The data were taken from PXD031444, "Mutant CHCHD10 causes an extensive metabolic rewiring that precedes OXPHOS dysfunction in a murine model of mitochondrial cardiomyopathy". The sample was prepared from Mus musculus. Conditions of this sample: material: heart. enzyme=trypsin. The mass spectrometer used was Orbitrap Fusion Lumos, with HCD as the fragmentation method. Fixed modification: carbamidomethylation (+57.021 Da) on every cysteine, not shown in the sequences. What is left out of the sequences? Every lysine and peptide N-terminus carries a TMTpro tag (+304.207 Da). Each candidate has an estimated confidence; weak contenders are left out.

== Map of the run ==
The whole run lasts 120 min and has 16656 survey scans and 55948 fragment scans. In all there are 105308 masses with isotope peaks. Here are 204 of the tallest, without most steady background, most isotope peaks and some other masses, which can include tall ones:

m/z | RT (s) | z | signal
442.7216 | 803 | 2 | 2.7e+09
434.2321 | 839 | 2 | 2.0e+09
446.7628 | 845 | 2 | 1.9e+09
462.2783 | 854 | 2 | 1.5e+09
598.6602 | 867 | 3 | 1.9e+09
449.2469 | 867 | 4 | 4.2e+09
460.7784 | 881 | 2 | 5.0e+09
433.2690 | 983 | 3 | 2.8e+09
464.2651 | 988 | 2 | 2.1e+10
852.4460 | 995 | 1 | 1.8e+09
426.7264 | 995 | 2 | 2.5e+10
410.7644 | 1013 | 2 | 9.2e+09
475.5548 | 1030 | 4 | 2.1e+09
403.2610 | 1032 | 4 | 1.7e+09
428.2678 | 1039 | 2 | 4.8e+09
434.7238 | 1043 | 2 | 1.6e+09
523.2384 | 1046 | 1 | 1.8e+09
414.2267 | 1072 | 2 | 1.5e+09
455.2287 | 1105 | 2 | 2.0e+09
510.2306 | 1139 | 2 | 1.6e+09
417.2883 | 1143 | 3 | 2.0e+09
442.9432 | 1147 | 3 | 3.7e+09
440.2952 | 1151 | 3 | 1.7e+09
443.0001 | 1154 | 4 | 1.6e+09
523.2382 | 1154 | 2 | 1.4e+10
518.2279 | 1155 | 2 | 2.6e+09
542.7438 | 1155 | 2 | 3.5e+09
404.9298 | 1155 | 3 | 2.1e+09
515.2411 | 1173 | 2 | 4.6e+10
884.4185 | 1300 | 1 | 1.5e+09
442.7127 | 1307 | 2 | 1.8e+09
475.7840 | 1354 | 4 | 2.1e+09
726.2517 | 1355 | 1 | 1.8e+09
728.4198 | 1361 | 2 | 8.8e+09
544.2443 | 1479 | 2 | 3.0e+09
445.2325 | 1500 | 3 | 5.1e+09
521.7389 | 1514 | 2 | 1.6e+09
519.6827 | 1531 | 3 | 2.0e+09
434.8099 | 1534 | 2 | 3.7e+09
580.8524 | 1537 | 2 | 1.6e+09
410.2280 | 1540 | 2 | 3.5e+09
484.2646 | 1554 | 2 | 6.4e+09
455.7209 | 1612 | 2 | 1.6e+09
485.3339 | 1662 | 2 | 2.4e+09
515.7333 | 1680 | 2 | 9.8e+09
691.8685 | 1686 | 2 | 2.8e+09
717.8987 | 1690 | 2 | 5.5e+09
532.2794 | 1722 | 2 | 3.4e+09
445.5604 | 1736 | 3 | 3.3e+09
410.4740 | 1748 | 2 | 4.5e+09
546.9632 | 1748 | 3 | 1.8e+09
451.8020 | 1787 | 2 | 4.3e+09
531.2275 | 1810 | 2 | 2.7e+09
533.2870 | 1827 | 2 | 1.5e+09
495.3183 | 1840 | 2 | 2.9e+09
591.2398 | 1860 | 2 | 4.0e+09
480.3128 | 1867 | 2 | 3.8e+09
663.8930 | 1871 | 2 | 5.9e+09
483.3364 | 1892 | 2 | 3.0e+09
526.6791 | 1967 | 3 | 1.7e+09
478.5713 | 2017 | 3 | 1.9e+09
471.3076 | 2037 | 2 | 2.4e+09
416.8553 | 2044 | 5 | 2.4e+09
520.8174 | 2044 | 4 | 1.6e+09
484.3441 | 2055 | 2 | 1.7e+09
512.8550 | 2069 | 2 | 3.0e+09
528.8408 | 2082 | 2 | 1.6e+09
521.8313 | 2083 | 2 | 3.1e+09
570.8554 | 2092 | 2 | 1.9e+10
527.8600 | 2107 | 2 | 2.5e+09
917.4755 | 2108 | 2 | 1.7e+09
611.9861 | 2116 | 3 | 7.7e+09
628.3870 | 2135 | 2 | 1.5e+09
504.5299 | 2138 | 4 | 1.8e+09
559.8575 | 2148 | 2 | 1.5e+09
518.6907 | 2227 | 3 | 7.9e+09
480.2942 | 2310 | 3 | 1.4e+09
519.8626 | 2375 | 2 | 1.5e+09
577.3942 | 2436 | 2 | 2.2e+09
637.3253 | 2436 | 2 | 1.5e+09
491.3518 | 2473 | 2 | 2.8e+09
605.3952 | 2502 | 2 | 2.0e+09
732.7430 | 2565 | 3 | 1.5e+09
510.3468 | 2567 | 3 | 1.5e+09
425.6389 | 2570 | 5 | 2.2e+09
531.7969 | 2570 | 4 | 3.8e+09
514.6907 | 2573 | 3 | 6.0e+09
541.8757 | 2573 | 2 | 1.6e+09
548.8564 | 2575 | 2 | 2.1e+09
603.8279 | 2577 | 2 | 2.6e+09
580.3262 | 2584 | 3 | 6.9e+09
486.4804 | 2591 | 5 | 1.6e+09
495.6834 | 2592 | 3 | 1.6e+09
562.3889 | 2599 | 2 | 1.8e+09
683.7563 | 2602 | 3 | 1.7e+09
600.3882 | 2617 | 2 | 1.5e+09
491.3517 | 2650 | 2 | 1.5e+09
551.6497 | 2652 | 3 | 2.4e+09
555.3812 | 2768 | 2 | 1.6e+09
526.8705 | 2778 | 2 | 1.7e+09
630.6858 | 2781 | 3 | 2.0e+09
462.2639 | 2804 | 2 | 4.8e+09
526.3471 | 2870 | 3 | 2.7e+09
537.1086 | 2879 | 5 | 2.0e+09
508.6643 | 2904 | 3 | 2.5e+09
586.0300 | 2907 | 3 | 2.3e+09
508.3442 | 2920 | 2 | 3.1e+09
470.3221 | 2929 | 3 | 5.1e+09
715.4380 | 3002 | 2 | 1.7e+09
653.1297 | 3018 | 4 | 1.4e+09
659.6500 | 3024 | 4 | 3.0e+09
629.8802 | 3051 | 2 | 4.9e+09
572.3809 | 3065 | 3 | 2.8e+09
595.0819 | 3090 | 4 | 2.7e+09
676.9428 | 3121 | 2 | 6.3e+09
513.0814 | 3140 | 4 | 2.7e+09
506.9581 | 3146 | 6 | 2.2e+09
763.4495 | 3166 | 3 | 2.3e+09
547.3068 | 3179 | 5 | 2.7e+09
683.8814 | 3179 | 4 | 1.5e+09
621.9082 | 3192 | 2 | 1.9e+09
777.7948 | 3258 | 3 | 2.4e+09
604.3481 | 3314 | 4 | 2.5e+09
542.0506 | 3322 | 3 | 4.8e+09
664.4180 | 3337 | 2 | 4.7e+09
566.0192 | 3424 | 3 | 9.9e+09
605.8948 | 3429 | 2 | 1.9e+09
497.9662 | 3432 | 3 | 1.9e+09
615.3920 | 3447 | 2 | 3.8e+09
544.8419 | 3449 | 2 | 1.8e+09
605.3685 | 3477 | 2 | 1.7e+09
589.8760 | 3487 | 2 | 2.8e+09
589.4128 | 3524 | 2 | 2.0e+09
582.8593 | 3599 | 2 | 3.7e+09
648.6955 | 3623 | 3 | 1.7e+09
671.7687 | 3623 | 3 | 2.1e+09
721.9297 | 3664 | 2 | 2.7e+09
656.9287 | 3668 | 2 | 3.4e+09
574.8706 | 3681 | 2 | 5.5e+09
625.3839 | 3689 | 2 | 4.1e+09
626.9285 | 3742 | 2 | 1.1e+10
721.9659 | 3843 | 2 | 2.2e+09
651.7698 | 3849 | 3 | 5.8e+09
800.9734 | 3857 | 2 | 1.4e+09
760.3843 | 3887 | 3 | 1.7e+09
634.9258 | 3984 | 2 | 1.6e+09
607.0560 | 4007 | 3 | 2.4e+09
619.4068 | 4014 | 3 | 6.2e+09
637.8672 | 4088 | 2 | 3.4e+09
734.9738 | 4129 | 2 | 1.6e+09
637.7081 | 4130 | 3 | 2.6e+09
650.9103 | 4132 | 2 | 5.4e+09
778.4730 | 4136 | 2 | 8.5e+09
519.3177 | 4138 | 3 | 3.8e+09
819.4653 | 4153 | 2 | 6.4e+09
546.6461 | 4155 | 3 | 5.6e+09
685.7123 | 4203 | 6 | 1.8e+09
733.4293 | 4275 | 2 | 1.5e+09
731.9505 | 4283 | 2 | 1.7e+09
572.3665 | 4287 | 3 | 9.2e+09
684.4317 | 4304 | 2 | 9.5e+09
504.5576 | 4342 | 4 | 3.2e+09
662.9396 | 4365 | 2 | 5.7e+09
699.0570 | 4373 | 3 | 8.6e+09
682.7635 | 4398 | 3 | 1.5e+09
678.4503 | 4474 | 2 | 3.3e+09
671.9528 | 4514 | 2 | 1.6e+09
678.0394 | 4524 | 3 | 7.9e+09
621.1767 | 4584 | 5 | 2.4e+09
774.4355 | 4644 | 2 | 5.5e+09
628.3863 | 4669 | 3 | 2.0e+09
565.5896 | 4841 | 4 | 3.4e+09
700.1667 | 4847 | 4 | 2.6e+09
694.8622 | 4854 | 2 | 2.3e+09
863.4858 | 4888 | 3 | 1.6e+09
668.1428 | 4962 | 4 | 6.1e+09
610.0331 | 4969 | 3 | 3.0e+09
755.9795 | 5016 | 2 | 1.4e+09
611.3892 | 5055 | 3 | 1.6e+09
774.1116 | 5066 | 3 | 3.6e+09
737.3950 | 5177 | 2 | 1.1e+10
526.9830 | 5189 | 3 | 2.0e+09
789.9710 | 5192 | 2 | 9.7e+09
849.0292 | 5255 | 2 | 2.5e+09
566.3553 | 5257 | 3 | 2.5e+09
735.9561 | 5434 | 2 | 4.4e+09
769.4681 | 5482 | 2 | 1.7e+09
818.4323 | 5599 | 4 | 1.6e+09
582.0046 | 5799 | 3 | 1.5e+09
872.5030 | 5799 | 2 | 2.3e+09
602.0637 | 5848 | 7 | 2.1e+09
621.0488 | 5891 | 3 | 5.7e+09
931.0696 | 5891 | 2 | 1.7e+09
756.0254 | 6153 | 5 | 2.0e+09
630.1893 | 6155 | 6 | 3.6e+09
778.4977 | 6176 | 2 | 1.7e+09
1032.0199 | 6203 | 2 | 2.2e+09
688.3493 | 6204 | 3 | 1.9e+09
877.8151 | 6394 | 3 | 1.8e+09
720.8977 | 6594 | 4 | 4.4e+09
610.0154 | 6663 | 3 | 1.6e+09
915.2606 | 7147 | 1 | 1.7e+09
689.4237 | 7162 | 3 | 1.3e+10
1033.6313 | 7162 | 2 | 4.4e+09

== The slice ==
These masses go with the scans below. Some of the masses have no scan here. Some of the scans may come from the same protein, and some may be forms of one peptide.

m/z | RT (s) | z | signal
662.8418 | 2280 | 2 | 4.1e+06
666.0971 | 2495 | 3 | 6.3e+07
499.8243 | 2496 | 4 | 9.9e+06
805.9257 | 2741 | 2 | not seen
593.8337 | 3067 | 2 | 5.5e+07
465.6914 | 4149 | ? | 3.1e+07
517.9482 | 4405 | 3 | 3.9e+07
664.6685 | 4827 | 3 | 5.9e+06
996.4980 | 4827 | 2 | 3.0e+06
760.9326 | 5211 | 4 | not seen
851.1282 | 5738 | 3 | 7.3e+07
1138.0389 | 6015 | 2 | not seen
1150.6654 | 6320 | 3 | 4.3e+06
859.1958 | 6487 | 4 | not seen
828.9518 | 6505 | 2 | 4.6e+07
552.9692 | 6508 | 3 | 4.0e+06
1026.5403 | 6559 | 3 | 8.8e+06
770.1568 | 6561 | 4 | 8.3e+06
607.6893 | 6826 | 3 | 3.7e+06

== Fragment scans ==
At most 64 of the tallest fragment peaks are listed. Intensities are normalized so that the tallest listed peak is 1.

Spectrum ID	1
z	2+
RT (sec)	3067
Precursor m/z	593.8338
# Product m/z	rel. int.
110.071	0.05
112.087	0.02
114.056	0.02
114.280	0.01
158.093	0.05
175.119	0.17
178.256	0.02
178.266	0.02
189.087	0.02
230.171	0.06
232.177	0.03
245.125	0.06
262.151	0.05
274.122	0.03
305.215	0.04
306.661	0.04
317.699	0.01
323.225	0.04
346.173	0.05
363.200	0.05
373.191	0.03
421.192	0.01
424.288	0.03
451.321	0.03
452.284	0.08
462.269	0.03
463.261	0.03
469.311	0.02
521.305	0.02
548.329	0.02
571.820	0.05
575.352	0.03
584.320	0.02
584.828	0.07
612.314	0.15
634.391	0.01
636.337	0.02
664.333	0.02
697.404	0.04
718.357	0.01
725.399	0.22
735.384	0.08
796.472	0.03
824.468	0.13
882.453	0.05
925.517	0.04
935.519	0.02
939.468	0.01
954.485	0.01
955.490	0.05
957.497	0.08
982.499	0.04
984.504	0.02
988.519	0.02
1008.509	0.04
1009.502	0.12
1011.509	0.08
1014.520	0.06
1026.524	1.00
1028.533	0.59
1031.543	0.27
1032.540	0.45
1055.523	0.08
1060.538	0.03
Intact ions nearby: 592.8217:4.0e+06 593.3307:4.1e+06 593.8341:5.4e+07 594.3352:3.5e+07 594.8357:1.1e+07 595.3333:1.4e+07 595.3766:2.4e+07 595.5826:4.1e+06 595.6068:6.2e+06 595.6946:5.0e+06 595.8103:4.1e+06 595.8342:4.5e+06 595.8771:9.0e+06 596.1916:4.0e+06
Annotated peaks:
mz,ion
175.119,y1+ +R
262.151,y2+ +S
363.200,y3+ +T
462.269,y4+ +V
575.352,y5+ +L
735.384,y6+ +C
452.284,b1+ +F
612.314,b2+ +C
725.399,b3+ +L
824.468,b4+ +V
925.517,b5+ +T
158.093,y1-NH3+
245.125,y2-NH3+
346.173,y3-NH3+
718.357,y6-NH3+
424.288,a1+
584.320,a2+
697.404,a3+
796.472,a4+
584.828,p-H2O++
373.191,int CLV
112.087,immonium R-NH3
305.215,cleaved tag
Putative peptide: FCLVTSR [almost certain]

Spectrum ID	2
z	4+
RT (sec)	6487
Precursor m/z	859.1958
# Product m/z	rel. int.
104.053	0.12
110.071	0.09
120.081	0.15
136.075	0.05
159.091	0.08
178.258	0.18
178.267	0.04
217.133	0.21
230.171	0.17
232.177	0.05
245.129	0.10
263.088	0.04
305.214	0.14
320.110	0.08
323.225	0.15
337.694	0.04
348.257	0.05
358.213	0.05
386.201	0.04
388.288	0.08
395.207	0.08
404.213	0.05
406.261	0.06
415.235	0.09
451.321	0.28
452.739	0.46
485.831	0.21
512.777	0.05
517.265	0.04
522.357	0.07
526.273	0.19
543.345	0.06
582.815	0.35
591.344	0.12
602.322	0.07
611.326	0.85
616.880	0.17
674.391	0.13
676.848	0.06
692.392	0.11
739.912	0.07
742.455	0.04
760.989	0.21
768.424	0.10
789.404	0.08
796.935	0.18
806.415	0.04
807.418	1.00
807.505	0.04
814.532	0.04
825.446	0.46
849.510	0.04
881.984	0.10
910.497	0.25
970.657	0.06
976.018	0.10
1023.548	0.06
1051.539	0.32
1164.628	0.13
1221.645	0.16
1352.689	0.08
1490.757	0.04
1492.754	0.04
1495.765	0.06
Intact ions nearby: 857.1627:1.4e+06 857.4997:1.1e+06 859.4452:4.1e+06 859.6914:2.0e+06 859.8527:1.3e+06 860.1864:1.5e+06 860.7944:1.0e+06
Annotated peaks:
mz,ion
451.321,y1+ +K
970.657,y3+ +SK
485.831,y3++
543.345,y4++ +D
616.880,y5++ +F
674.391,y6++ +D
739.912,y7++ +M
768.424,y8++ +G
796.935,y9++ +G
825.446,y10++ +G
881.984,y11++ +L
910.497,y12++ +G
976.018,y13++ +M
406.261,b1+ +T
591.344,b3+ +GQ
692.392,b4+ +T
807.418,b5+ +D
1051.539,b7+ +PF
1164.628,b8+ +L
1221.645,b9+ +G
1352.689,b10+ +M
789.404,b5-H2O+
1023.548,a7+
217.133,int PF-CO
245.129,int PF
263.088,int MM
320.110,int GMM
358.213,int PFL
415.235,int PFLG
104.053,immonium M
120.081,immonium F
305.214,cleaved tag
Putative peptide: TGQTDPFLGMMMGLGGGMDFDSKK [almost certain]

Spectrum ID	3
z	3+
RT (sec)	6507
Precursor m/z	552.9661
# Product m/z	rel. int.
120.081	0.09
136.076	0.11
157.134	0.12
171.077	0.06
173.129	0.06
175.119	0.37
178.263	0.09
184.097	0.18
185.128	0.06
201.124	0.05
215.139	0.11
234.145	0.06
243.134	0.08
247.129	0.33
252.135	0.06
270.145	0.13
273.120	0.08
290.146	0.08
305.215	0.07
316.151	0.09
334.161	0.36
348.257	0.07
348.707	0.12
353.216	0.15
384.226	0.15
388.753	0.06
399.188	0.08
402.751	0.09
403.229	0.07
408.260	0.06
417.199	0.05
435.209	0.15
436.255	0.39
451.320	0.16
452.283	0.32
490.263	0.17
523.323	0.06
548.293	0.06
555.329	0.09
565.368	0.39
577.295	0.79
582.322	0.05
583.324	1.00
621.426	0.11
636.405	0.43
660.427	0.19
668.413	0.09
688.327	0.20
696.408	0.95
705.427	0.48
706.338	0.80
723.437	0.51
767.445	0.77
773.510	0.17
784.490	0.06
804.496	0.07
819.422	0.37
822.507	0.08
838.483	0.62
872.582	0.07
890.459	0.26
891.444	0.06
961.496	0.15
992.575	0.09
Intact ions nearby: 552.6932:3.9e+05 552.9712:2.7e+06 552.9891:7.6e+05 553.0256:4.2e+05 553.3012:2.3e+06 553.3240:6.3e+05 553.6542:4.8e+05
Annotated peaks:
mz,ion
175.119,y1+ +R
290.146,y2+ +D
403.229,y3+ +L
490.263,y4+ +S
577.295,y5+ +S
706.338,y6+ +E
819.422,y7+ +L
890.459,y8+ +A
961.496,y9+ +A
436.255,b1+ +M
583.324,b2+ +F
696.408,b3+ +L
767.445,b4+ +A
838.483,b5+ +A
273.120,y2-NH3+
688.327,y6-H2O+
408.260,a1+
555.329,a2+
668.413,a3+
157.134,int LA-CO
173.129,int SL-CO
185.128,int LA
201.124,int SL
215.139,int LE-CO
243.134,int LE
316.151,int SLD
417.199,int LESS
120.081,immonium F
305.215,cleaved tag
Putative peptide: MFLAALESSLDR [highly likely]
Probably mixed in: LLELVYGIK (3+, m/z 552.69): y1+ 451.320, y3+ 621.426, b3+ 660.427, b4+ 773.510, y4+ 784.490, b5+ 872.582

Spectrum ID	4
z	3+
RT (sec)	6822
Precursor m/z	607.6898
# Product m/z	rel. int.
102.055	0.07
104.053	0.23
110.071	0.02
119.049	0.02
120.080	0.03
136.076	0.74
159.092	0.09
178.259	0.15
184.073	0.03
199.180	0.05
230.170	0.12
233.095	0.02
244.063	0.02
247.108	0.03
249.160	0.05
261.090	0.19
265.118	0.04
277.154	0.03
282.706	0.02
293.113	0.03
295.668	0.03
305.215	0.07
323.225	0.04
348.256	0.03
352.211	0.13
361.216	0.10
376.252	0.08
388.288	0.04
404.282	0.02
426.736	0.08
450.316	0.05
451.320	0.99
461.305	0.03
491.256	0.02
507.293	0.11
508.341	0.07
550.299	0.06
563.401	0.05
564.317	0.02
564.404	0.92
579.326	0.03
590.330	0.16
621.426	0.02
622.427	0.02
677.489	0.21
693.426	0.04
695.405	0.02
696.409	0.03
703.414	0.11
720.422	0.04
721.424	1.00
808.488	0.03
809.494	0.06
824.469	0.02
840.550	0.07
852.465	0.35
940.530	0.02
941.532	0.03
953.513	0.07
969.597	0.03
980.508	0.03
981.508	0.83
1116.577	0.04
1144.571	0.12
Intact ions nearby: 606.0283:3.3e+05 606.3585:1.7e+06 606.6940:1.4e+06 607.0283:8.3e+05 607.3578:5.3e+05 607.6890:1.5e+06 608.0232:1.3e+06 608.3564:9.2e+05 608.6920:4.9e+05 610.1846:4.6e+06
Annotated peaks:
mz,ion
451.320,y1+ +K
564.404,y2+ +I
282.706,y2++
677.489,y3+ +L
840.550,y4+ +Y
969.597,y5+ +E
376.252,b1+ +A
507.293,b2+ +M
721.424,b4+ +TL
852.465,b5+ +M
981.508,b6+ +E
1144.571,b7+ +Y
590.330,b3-H2O+
703.414,b4-H2O+
348.256,a1+
693.426,a4+
824.469,a5+
953.513,a6+
1116.577,a7+
233.095,int MT
249.160,int YL-CO
261.090,int ME
265.118,int EY-CO
277.154,int YL
293.113,int EY
102.055,immonium E
104.053,immonium M
136.076,immonium Y
305.215,cleaved tag
Putative peptide: AMTLMEYLIK [almost certain]

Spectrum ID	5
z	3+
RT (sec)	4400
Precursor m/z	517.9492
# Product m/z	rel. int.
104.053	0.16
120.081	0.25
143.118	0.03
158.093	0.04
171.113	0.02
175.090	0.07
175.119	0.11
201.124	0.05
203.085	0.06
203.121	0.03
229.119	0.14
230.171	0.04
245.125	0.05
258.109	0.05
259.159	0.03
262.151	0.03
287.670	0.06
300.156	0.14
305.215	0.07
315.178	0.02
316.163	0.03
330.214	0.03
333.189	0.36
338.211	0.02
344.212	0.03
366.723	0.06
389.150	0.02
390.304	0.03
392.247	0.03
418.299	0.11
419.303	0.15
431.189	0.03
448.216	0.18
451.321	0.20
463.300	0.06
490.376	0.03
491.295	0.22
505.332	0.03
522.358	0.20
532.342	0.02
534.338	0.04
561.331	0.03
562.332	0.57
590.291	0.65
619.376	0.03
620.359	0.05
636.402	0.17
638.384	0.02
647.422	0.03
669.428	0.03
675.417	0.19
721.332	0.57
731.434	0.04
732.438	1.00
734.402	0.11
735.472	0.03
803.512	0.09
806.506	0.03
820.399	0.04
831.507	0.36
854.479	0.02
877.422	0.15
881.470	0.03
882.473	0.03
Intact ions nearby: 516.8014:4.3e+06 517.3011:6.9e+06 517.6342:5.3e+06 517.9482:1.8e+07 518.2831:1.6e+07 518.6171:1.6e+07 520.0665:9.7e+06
Annotated peaks:
mz,ion
175.119,y1+ +R
262.151,y2+ +S
333.189,y3+ +A
448.216,y4+ +D
590.291,y6+ +AA
721.332,y7+ +M
820.399,y8+ +V
877.422,y9+ +G
491.295,b1+ +W
562.332,b2+ +A
675.417,b3+ +L
732.438,b4+ +G
831.507,b5+ +V
158.093,y1-NH3+
245.125,y2-NH3+
315.178,y3-H2O+
316.163,y3-NH3+
431.189,y4-NH3+
463.300,a1+
534.338,a2+
647.422,a3+
803.512,a5+
143.118,int LG-CO
171.113,int LG
175.090,int MA-CO
203.085,int MA
258.109,int AAD
389.150,int MAAD
104.053,immonium M
305.215,cleaved tag
Putative peptide: WALGVMAADASR [almost certain]

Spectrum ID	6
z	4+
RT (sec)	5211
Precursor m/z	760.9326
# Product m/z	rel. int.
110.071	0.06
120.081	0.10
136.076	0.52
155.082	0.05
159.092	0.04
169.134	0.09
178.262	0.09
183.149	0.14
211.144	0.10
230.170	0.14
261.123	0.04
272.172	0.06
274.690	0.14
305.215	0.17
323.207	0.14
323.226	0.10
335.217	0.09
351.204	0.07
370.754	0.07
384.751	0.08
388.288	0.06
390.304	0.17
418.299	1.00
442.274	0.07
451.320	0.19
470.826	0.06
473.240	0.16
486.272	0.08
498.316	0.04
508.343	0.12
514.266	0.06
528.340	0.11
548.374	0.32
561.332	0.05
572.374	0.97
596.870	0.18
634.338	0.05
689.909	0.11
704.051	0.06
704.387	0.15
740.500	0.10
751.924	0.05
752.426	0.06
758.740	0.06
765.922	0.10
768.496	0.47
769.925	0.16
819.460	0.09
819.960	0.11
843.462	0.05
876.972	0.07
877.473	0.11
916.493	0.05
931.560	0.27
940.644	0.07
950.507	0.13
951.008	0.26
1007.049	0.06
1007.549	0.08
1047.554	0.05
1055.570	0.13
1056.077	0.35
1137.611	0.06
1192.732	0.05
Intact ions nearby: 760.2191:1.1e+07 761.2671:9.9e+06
Annotated peaks:
mz,ion
451.320,y1+ +K
508.343,y2+ +G
940.644,y3+ +K
470.826,y3++
528.340,y4++ +D
1192.732,y5+ +H
596.870,y5++
689.909,y6++ +W
769.925,y7++ +C
819.460,y8++ +V
876.972,y9++ +D
950.507,y10++ +F
1007.049,y11++ +I
1055.570,y12++ +P
704.051,y12+++
418.299,b1+ +L
572.374,b3+ +PG
768.496,b5+ +PV
931.560,b6+ +Y
390.304,a1+
740.500,a5+
155.082,int PG
183.149,int PI-CO
211.144,int PI
261.123,int YP
351.204,int PGPV
473.240,int PIFD
514.266,int PGPVY
110.071,immonium H
120.081,immonium F
136.076,immonium Y
159.092,immonium W
305.215,cleaved tag
704.387,y12+++ M+1
819.960,y8++ M+1
877.473,y9++ M+1
951.008,y10++ M+1
1007.549,y11++ M+1
Putative peptide: LPGPVYPIFDVCWHDKGK [almost certain]

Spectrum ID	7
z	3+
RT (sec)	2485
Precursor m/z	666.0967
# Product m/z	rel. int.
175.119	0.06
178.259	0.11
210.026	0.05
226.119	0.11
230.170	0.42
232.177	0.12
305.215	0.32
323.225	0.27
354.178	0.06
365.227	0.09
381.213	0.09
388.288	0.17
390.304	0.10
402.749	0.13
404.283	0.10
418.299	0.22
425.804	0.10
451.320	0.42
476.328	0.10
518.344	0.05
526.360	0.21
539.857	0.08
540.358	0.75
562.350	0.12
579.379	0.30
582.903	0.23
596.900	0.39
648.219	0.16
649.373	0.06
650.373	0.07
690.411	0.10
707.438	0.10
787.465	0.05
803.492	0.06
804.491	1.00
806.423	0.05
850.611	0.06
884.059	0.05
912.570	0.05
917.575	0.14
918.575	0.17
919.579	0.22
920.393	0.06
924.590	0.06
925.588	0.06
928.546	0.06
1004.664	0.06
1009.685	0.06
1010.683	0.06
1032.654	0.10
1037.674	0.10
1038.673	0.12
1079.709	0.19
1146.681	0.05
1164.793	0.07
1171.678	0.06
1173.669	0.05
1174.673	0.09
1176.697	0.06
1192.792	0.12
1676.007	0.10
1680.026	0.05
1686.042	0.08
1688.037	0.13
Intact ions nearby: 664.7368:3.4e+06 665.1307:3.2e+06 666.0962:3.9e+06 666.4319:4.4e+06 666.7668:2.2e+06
Annotated peaks:
mz,ion
451.320,y1+ +K
579.379,y2+ +Q
707.438,y3+ +Q
804.491,y4+ +P
402.749,y4++
917.575,y5+ +L
1146.681,y7+ +TQ
418.299,b1+ +L
425.804,b2++ +K
476.328,b3++ +T
1079.709,b4+ +Q
540.358,b4++
1192.792,b5+ +L
596.900,b5++
562.350,y2-NH3+
690.411,y3-NH3+
787.465,y4-NH3+
390.304,a1+
1164.793,a5+
226.119,int PQ
354.178,int PQQ
305.215,cleaved tag
Putative peptide: LKTQLPQQK [almost certain]

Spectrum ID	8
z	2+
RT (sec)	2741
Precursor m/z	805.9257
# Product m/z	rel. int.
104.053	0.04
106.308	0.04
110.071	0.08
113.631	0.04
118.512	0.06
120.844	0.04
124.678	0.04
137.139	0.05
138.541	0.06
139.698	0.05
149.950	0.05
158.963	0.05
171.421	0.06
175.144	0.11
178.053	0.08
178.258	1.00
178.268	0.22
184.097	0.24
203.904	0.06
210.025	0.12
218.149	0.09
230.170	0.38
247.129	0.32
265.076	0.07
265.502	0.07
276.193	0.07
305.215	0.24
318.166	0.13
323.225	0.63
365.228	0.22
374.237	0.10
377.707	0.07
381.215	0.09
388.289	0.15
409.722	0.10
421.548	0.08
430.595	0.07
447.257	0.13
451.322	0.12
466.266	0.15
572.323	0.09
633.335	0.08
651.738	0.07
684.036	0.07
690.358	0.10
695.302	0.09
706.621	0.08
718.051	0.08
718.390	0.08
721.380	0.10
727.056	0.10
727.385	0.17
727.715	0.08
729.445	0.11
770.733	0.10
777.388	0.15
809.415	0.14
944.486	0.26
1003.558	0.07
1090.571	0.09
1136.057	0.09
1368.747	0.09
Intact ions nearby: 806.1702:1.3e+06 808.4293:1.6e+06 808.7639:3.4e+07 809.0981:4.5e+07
Annotated peaks: none
Putative peptide: none found

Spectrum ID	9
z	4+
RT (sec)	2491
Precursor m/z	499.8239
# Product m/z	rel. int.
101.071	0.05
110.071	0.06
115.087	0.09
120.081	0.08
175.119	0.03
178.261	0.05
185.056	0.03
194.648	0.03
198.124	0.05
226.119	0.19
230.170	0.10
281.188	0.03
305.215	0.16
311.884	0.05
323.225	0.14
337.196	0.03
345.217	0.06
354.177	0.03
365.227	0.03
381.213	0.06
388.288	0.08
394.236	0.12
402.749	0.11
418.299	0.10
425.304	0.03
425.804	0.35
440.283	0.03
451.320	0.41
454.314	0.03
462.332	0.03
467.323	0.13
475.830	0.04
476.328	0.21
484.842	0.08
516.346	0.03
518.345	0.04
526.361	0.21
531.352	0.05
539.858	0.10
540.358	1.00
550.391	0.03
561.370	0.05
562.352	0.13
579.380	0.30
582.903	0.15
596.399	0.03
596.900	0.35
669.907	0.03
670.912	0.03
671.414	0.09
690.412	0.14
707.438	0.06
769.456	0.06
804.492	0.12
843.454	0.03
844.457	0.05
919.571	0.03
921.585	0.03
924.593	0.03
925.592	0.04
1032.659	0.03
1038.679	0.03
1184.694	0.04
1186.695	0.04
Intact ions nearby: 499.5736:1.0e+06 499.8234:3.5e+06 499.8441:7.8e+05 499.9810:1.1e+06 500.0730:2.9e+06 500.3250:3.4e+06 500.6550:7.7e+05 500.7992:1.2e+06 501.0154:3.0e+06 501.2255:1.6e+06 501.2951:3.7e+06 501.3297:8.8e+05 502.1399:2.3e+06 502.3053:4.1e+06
The same neutral mass as scan 7, in a different charge state and at about the same time. The peaks in common include that scan's b3++, b4++, b5++, y1+, y2+, y3+, y4+ and y4++.
Annotated peaks:
mz,ion
451.320,y1+ +K
579.380,y2+ +Q
707.438,y3+ +Q
804.492,y4+ +P
402.749,y4++
418.299,b1+ +L
425.804,b2++ +K
476.328,b3++ +T
540.358,b4++ +Q
596.900,b5++ +L
561.370,y2-H2O+
562.352,y2-NH3+
690.412,y3-NH3+
394.236,y4-NH3++
467.323,b3-H2O++
531.352,b4-H2O++
198.124,int PQ-CO
226.119,int PQ
354.177,int PQQ
101.071,immonium Q
305.215,cleaved tag
Putative peptide: LKTQLPQQK [almost certain]

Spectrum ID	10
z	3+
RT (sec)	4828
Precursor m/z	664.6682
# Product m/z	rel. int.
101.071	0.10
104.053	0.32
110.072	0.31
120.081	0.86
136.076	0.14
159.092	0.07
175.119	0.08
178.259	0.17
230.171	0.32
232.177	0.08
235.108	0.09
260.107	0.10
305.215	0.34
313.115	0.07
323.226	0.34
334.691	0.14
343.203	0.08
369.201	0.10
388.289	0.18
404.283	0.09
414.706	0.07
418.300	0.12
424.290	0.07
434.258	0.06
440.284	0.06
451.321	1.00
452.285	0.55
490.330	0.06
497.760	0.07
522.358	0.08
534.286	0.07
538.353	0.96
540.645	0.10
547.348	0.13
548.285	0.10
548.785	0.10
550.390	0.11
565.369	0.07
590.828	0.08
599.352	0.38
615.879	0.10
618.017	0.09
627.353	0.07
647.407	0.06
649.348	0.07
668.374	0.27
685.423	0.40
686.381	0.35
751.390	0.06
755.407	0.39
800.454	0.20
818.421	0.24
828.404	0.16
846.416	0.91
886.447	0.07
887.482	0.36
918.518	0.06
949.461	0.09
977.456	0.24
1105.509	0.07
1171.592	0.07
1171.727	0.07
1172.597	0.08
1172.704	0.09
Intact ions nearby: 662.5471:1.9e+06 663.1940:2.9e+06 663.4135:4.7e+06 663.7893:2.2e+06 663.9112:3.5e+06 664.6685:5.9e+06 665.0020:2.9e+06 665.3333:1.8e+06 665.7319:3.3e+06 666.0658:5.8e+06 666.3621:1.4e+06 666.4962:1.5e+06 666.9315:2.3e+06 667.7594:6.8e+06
Annotated peaks:
mz,ion
451.321,y1+ +K
538.353,y2+ +S
685.423,y3+ +F
800.454,y4+ +D
887.482,y5+ +S
452.285,b1+ +F
599.352,b2+ +F
686.381,b3+ +S
846.416,b4+ +C
977.456,b5+ +M
1105.509,b6+ +Q
668.374,b3-H2O+
828.404,b4-H2O+
424.290,a1+
818.421,a4+
949.461,a5+
235.108,int FS
260.107,int MQ
101.071,immonium Q
104.053,immonium M
120.081,immonium F
305.215,cleaved tag
Putative peptide: FFSCMQSDFSK [almost certain]

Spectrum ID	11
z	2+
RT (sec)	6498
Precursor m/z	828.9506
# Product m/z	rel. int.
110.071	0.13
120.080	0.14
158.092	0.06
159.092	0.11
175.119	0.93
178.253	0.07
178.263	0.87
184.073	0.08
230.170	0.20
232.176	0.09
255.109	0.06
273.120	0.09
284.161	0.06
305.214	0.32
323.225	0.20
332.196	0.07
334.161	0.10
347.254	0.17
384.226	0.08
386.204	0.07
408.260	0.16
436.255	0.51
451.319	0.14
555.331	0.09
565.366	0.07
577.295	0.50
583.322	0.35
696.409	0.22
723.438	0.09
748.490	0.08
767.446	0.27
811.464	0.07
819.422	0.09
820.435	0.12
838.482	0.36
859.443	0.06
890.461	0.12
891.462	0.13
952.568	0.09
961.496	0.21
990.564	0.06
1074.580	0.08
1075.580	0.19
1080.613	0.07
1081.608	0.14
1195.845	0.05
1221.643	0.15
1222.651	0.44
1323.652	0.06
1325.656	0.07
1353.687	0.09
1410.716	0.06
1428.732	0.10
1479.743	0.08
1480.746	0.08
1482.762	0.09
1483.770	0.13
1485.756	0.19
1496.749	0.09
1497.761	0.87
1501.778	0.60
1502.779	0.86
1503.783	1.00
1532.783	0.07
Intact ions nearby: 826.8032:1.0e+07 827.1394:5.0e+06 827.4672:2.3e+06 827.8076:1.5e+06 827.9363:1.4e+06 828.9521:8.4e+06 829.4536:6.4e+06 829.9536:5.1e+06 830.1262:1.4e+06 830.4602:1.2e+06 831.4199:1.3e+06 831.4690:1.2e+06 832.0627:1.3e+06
Same neutral mass as scan 3, at another charge and at about the same time. Shared peaks include scan 3's b3+, b4+, b5+, y1+, y5+, y7+, y8+ and y9+.
Annotated peaks:
mz,ion
175.119,y1+ +R
577.295,y5+
819.422,y7+ +LE
890.461,y8+ +A
961.496,y9+ +A
1074.580,y10+ +L
1221.643,y11+ +F
436.255,b1+ +M
583.322,b2+ +F
696.409,b3+ +L
767.446,b4+ +A
838.482,b5+ +A
1080.613,b7+ +LE
158.092,y1-NH3+
273.120,y2-NH3+
386.204,y3-NH3+
408.260,a1+
555.331,a2+
820.435,p-NH3++
332.196,int FLA
120.080,immonium F
305.214,cleaved tag
891.462,y8+ M+1
Putative peptide: MFLAALESSLDR [almost certain]

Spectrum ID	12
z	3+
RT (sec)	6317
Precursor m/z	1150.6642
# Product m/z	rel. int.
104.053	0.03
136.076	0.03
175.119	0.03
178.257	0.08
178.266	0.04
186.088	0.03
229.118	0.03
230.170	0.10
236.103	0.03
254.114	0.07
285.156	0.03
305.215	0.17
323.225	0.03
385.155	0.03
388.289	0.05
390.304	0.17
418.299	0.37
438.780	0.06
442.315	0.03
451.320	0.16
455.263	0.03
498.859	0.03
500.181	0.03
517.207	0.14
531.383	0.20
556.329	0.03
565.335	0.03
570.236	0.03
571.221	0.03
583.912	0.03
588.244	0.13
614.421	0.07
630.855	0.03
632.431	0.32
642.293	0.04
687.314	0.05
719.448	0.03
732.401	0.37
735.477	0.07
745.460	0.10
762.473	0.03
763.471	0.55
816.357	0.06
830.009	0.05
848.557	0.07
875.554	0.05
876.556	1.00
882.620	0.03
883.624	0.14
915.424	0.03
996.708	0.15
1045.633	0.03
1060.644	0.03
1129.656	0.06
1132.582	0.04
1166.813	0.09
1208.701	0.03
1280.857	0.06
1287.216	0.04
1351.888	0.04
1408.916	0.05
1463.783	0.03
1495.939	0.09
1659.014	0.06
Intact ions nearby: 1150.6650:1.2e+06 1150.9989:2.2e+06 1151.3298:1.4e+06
Annotated peaks: none
Putative peptide: unassigned
Some peaks fit a peptide that may have been co-isolated: IITMLPSSMNAVEVYSGANGILKK (3+, m/z 1150.33): y1+ 451.320, b2+ 531.383, b3+ 632.431, b4+ 763.471, b5+ 876.556, y2+ 883.624, y3+ 996.708, b7+ 1060.644, y5+ 1166.813, y6+ 1280.857, y7+ 1351.888, y8+ 1408.916, b11+ 1463.783, y9+ 1495.939, y10+ 1659.014

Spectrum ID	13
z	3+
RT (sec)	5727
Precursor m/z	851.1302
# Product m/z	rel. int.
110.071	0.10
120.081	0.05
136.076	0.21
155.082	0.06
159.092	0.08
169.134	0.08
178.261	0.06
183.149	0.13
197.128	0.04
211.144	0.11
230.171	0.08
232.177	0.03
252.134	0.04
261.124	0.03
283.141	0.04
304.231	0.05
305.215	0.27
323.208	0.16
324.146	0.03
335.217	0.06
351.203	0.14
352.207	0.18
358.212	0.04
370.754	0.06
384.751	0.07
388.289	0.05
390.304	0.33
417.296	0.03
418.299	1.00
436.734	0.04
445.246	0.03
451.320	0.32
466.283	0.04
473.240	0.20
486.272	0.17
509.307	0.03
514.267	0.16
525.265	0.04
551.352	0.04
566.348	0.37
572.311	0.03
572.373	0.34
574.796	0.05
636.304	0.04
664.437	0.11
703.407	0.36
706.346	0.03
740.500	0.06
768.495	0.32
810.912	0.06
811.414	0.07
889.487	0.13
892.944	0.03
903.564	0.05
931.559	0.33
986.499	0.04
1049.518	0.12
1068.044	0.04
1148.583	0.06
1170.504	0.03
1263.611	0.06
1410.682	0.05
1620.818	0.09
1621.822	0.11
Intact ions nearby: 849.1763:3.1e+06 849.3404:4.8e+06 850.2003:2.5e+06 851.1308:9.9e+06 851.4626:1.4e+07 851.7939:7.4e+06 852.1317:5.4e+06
Against scan 6, the neutral mass is about 489.33 Da lighter. Recurring here: scan 6's b1+, b3+, b5+, b6+ and y1+. Shifted by that mass, divided by the ion's charge: that scan's y5+ to 703.407 (y3+ here), y5++ to 352.207 (y3++ here), y6++ to 445.246 (y4++ here), y7++ to 525.265 (y5++ here), y8++ to 574.796 (y6++ here).
Annotated peaks:
mz,ion
451.320,y1+ +K
566.348,y2+ +D
703.407,y3+ +H
352.207,y3++
889.487,y4+ +W
445.246,y4++
1049.518,y5+ +C
525.265,y5++
1148.583,y6+ +V
574.796,y6++
1263.611,y7+ +D
1410.682,y8+ +F
1620.818,y10+ +PI
810.912,y10++
418.299,b1+ +L
572.373,b3+ +PG
768.495,b5+ +PV
931.559,b6+ +Y
436.734,y4-NH3++
390.304,a1+
740.500,a5+
903.564,a6+
155.082,int PG
169.134,int PV-CO
183.149,int PI-CO
197.128,int PV
211.144,int PI
252.134,int PGP
261.124,int YP
324.146,int WH
351.203,int PGPV
358.212,int PIF
473.240,int PIFD
514.267,int PGPVY
572.311,int PIFDV
110.071,immonium H
120.081,immonium F
136.076,immonium Y
159.092,immonium W
305.215,cleaved tag
811.414,y10++ M+1
1621.822,y10+ M+1
Putative peptide: LPGPVYPIFDVCWHDK [almost certain]

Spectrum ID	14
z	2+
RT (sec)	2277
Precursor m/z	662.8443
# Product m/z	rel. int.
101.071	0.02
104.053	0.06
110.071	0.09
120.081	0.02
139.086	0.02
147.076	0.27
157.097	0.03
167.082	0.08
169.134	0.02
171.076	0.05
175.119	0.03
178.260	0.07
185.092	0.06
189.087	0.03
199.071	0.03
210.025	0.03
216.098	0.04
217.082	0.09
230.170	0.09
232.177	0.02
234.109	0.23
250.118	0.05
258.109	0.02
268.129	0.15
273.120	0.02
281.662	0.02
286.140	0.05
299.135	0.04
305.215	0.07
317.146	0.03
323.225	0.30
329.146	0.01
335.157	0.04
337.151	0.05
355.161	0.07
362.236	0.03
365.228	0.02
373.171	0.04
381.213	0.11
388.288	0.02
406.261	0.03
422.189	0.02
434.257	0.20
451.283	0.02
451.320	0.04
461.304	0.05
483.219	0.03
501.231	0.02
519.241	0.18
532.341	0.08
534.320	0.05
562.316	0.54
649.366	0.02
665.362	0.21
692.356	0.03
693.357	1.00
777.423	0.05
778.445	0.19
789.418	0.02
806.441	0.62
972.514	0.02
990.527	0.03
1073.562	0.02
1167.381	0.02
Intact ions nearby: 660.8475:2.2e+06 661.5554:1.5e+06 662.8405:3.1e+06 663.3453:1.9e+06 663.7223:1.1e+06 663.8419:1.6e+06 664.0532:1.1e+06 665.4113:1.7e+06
Annotated peaks:
mz,ion
147.076,y1+ +Q
234.109,y2+ +S
335.157,y3+ +T
422.189,y4+ +S
519.241,y5+ +P
434.257,b1+ +E
562.316,b2+ +Q
693.357,b3+ +M
806.441,b4+ +L
990.527,b6+ +PS
216.098,y2-H2O+
217.082,y2-NH3+
317.146,y3-H2O+
501.231,y5-H2O+
789.418,b4-NH3+
972.514,b6-H2O+
1073.562,b7-H2O+
406.261,a1+
534.320,a2+
665.362,a3+
778.445,a4+
157.097,int PS-CO
167.082,int PS-H2O
171.076,int ST-H2O
185.092,int PS
189.087,int ST
268.129,int PST-H2O
286.140,int PST
373.171,int PSTS
101.071,immonium Q
104.053,immonium M
305.215,cleaved tag
Putative peptide: EQMLPSTSQ [almost certain]

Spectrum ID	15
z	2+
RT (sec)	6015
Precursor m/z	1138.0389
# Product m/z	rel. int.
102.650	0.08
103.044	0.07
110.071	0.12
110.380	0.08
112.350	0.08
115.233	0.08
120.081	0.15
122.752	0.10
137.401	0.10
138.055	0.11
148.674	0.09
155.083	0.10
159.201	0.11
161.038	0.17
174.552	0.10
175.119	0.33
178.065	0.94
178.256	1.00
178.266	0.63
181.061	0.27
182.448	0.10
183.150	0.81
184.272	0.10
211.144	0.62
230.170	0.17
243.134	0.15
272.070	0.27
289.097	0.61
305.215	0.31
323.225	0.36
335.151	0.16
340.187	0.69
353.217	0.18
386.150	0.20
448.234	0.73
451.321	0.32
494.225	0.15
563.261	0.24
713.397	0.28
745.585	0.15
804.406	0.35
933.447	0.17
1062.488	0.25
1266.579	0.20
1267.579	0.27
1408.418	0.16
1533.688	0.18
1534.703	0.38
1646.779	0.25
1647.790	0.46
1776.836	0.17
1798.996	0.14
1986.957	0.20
Annotated peaks: none
Putative peptide: no peptide assigned

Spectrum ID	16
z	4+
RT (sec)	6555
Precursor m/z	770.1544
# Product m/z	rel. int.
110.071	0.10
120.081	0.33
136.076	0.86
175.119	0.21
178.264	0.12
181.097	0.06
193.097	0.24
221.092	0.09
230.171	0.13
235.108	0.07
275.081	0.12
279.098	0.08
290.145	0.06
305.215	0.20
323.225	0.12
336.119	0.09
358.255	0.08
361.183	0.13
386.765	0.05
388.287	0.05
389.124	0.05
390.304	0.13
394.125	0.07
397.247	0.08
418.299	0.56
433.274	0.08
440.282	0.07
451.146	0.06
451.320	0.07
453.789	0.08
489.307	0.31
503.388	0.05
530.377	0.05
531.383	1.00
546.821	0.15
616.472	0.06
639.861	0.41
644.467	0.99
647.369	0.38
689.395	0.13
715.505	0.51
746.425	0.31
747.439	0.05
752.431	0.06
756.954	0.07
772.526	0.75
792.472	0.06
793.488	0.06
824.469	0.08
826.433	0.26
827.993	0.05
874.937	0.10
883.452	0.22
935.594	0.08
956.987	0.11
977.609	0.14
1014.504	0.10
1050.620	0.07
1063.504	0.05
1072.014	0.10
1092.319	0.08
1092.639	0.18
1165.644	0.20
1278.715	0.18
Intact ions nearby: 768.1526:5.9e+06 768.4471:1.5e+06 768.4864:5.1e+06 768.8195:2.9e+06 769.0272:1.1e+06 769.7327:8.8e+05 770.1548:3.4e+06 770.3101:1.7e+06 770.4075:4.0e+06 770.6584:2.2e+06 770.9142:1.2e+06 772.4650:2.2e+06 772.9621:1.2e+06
Annotated peaks:
mz,ion
175.119,y1+ +R
290.145,y2+ +D
361.183,y3+ +A
181.097,y3++
793.488,y4+ +K
397.247,y4++
453.789,y5++ +L
977.609,y6+ +A
489.307,y6++
1092.639,y7+ +D
546.821,y7++
1278.715,y8+ +W
639.861,y8++
689.395,y9++ +V
826.433,y11++ +CN
883.452,y12++ +N
956.987,y13++ +F
1014.504,y14++ +D
1072.014,y15++ +D
418.299,b1+ +L
531.383,b2+ +L
644.467,b3+ +L
715.505,b4+ +A
772.526,b5+ +G
935.594,b6+ +Y
1050.620,b7+ +D
1165.644,b8+ +D
874.937,y12-NH3++
1063.504,y15-NH3++
390.304,a1+
503.388,a2+
616.472,a3+
193.097,int GY-CO
221.092,int GY
275.081,int NC
279.098,int YD
336.119,int GYD
389.124,int NCN
394.125,int YDD
451.146,int GYDD
120.081,immonium F
136.076,immonium Y
305.215,cleaved tag
Putative peptide: LLLAGYDDFNCNVWDALKADR [almost certain]

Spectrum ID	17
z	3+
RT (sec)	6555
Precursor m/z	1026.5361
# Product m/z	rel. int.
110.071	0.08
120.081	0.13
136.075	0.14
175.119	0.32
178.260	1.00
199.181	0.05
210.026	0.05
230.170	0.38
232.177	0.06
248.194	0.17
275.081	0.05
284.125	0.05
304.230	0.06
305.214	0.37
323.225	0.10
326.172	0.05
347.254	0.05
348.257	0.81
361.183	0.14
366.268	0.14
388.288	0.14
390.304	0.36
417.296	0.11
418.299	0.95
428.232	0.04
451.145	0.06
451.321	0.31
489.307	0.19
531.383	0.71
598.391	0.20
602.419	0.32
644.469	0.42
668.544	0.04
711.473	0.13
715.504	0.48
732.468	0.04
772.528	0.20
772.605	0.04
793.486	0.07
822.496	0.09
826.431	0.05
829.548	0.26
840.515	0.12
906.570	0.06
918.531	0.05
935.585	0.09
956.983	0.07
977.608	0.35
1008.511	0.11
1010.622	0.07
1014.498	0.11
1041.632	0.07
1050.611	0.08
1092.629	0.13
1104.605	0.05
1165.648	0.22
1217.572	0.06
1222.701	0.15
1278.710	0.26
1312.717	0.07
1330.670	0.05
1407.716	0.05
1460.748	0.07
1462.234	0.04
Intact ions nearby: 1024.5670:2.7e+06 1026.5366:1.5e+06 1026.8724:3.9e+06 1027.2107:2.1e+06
Same neutral mass as scan 16, in a different charge state and at about the same time. Shared peaks include that scan's y4+, y6+, y6++, y7+, y8+, y11++, y13++ and y14++.
Annotated peaks:
mz,ion
175.119,y1+ +R
361.183,y3+ +AD
793.486,y4+ +K
906.570,y5+ +L
977.608,y6+ +A
489.307,y6++
1092.629,y7+ +D
1278.710,y8+ +W
826.431,y11++ +CNV
956.983,y13++ +FN
1014.498,y14++ +D
1217.572,y18++
1330.670,y20++ +LL
418.299,b1+ +L
531.383,b2+ +L
644.469,b3+ +L
715.504,b4+ +A
772.528,b5+ +G
935.585,b6+ +Y
1050.611,b7+ +D
1165.648,b8+ +D
1312.717,b9+ +F
390.304,a1+
275.081,int NC
451.145,int GYDD
120.081,immonium F
136.075,immonium Y
305.214,cleaved tag
Putative peptide: LLLAGYDDFNCNVWDALKADR [almost certain]

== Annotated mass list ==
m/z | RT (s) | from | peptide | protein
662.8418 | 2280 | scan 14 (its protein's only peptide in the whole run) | EQMLPSTSQ | Agk (rests on one peptide)
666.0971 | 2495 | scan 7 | LKTQLPQQK | Trim72
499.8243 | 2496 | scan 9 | LKTQLPQQK | Trim72
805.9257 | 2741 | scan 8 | no label | -
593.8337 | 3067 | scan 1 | FCLVTSR | Trim72
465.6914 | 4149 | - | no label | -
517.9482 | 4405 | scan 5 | WALGVMAADASR | Trim72
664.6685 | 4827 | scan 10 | FFSCMQSDFSK | Sirt2
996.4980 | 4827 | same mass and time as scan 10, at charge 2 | FFSCMQSDFSK | Sirt2
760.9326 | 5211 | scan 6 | LPGPVYPIFDVCWHDKGK | Trim72
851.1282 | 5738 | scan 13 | LPGPVYPIFDVCWHDK | Trim72
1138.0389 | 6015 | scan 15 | no label | -
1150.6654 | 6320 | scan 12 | no label | -
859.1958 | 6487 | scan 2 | TGQTDPFLGMMMGLGGGMDFDSKK | Sirt2
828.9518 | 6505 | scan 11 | MFLAALESSLDR | Trim72
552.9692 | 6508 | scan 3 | MFLAALESSLDR | Trim72
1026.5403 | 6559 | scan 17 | LLLAGYDDFNCNVWDALKADR | Gnb1
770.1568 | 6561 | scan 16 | LLLAGYDDFNCNVWDALKADR | Gnb1
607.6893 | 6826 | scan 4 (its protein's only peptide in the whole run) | AMTLMEYLIK | Epn1 (rests on one peptide)

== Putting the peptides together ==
- Scans 1, 3, 5, 6, 7, 9, 11 and 13: 6 peptides of Tripartite motif-containing protein 72 (Trim72, Q1XH17). These scans cover residues 129-137, 181-192, 241-247, 357-368 and 445-462 of its 477 residues.
- Scans 2 and 10: 2 peptides of NAD-dependent protein deacetylase sirtuin-2 (Sirt2, Q8VDQ8). These scans cover residues 243-253 and 290-313 of its 389 residues.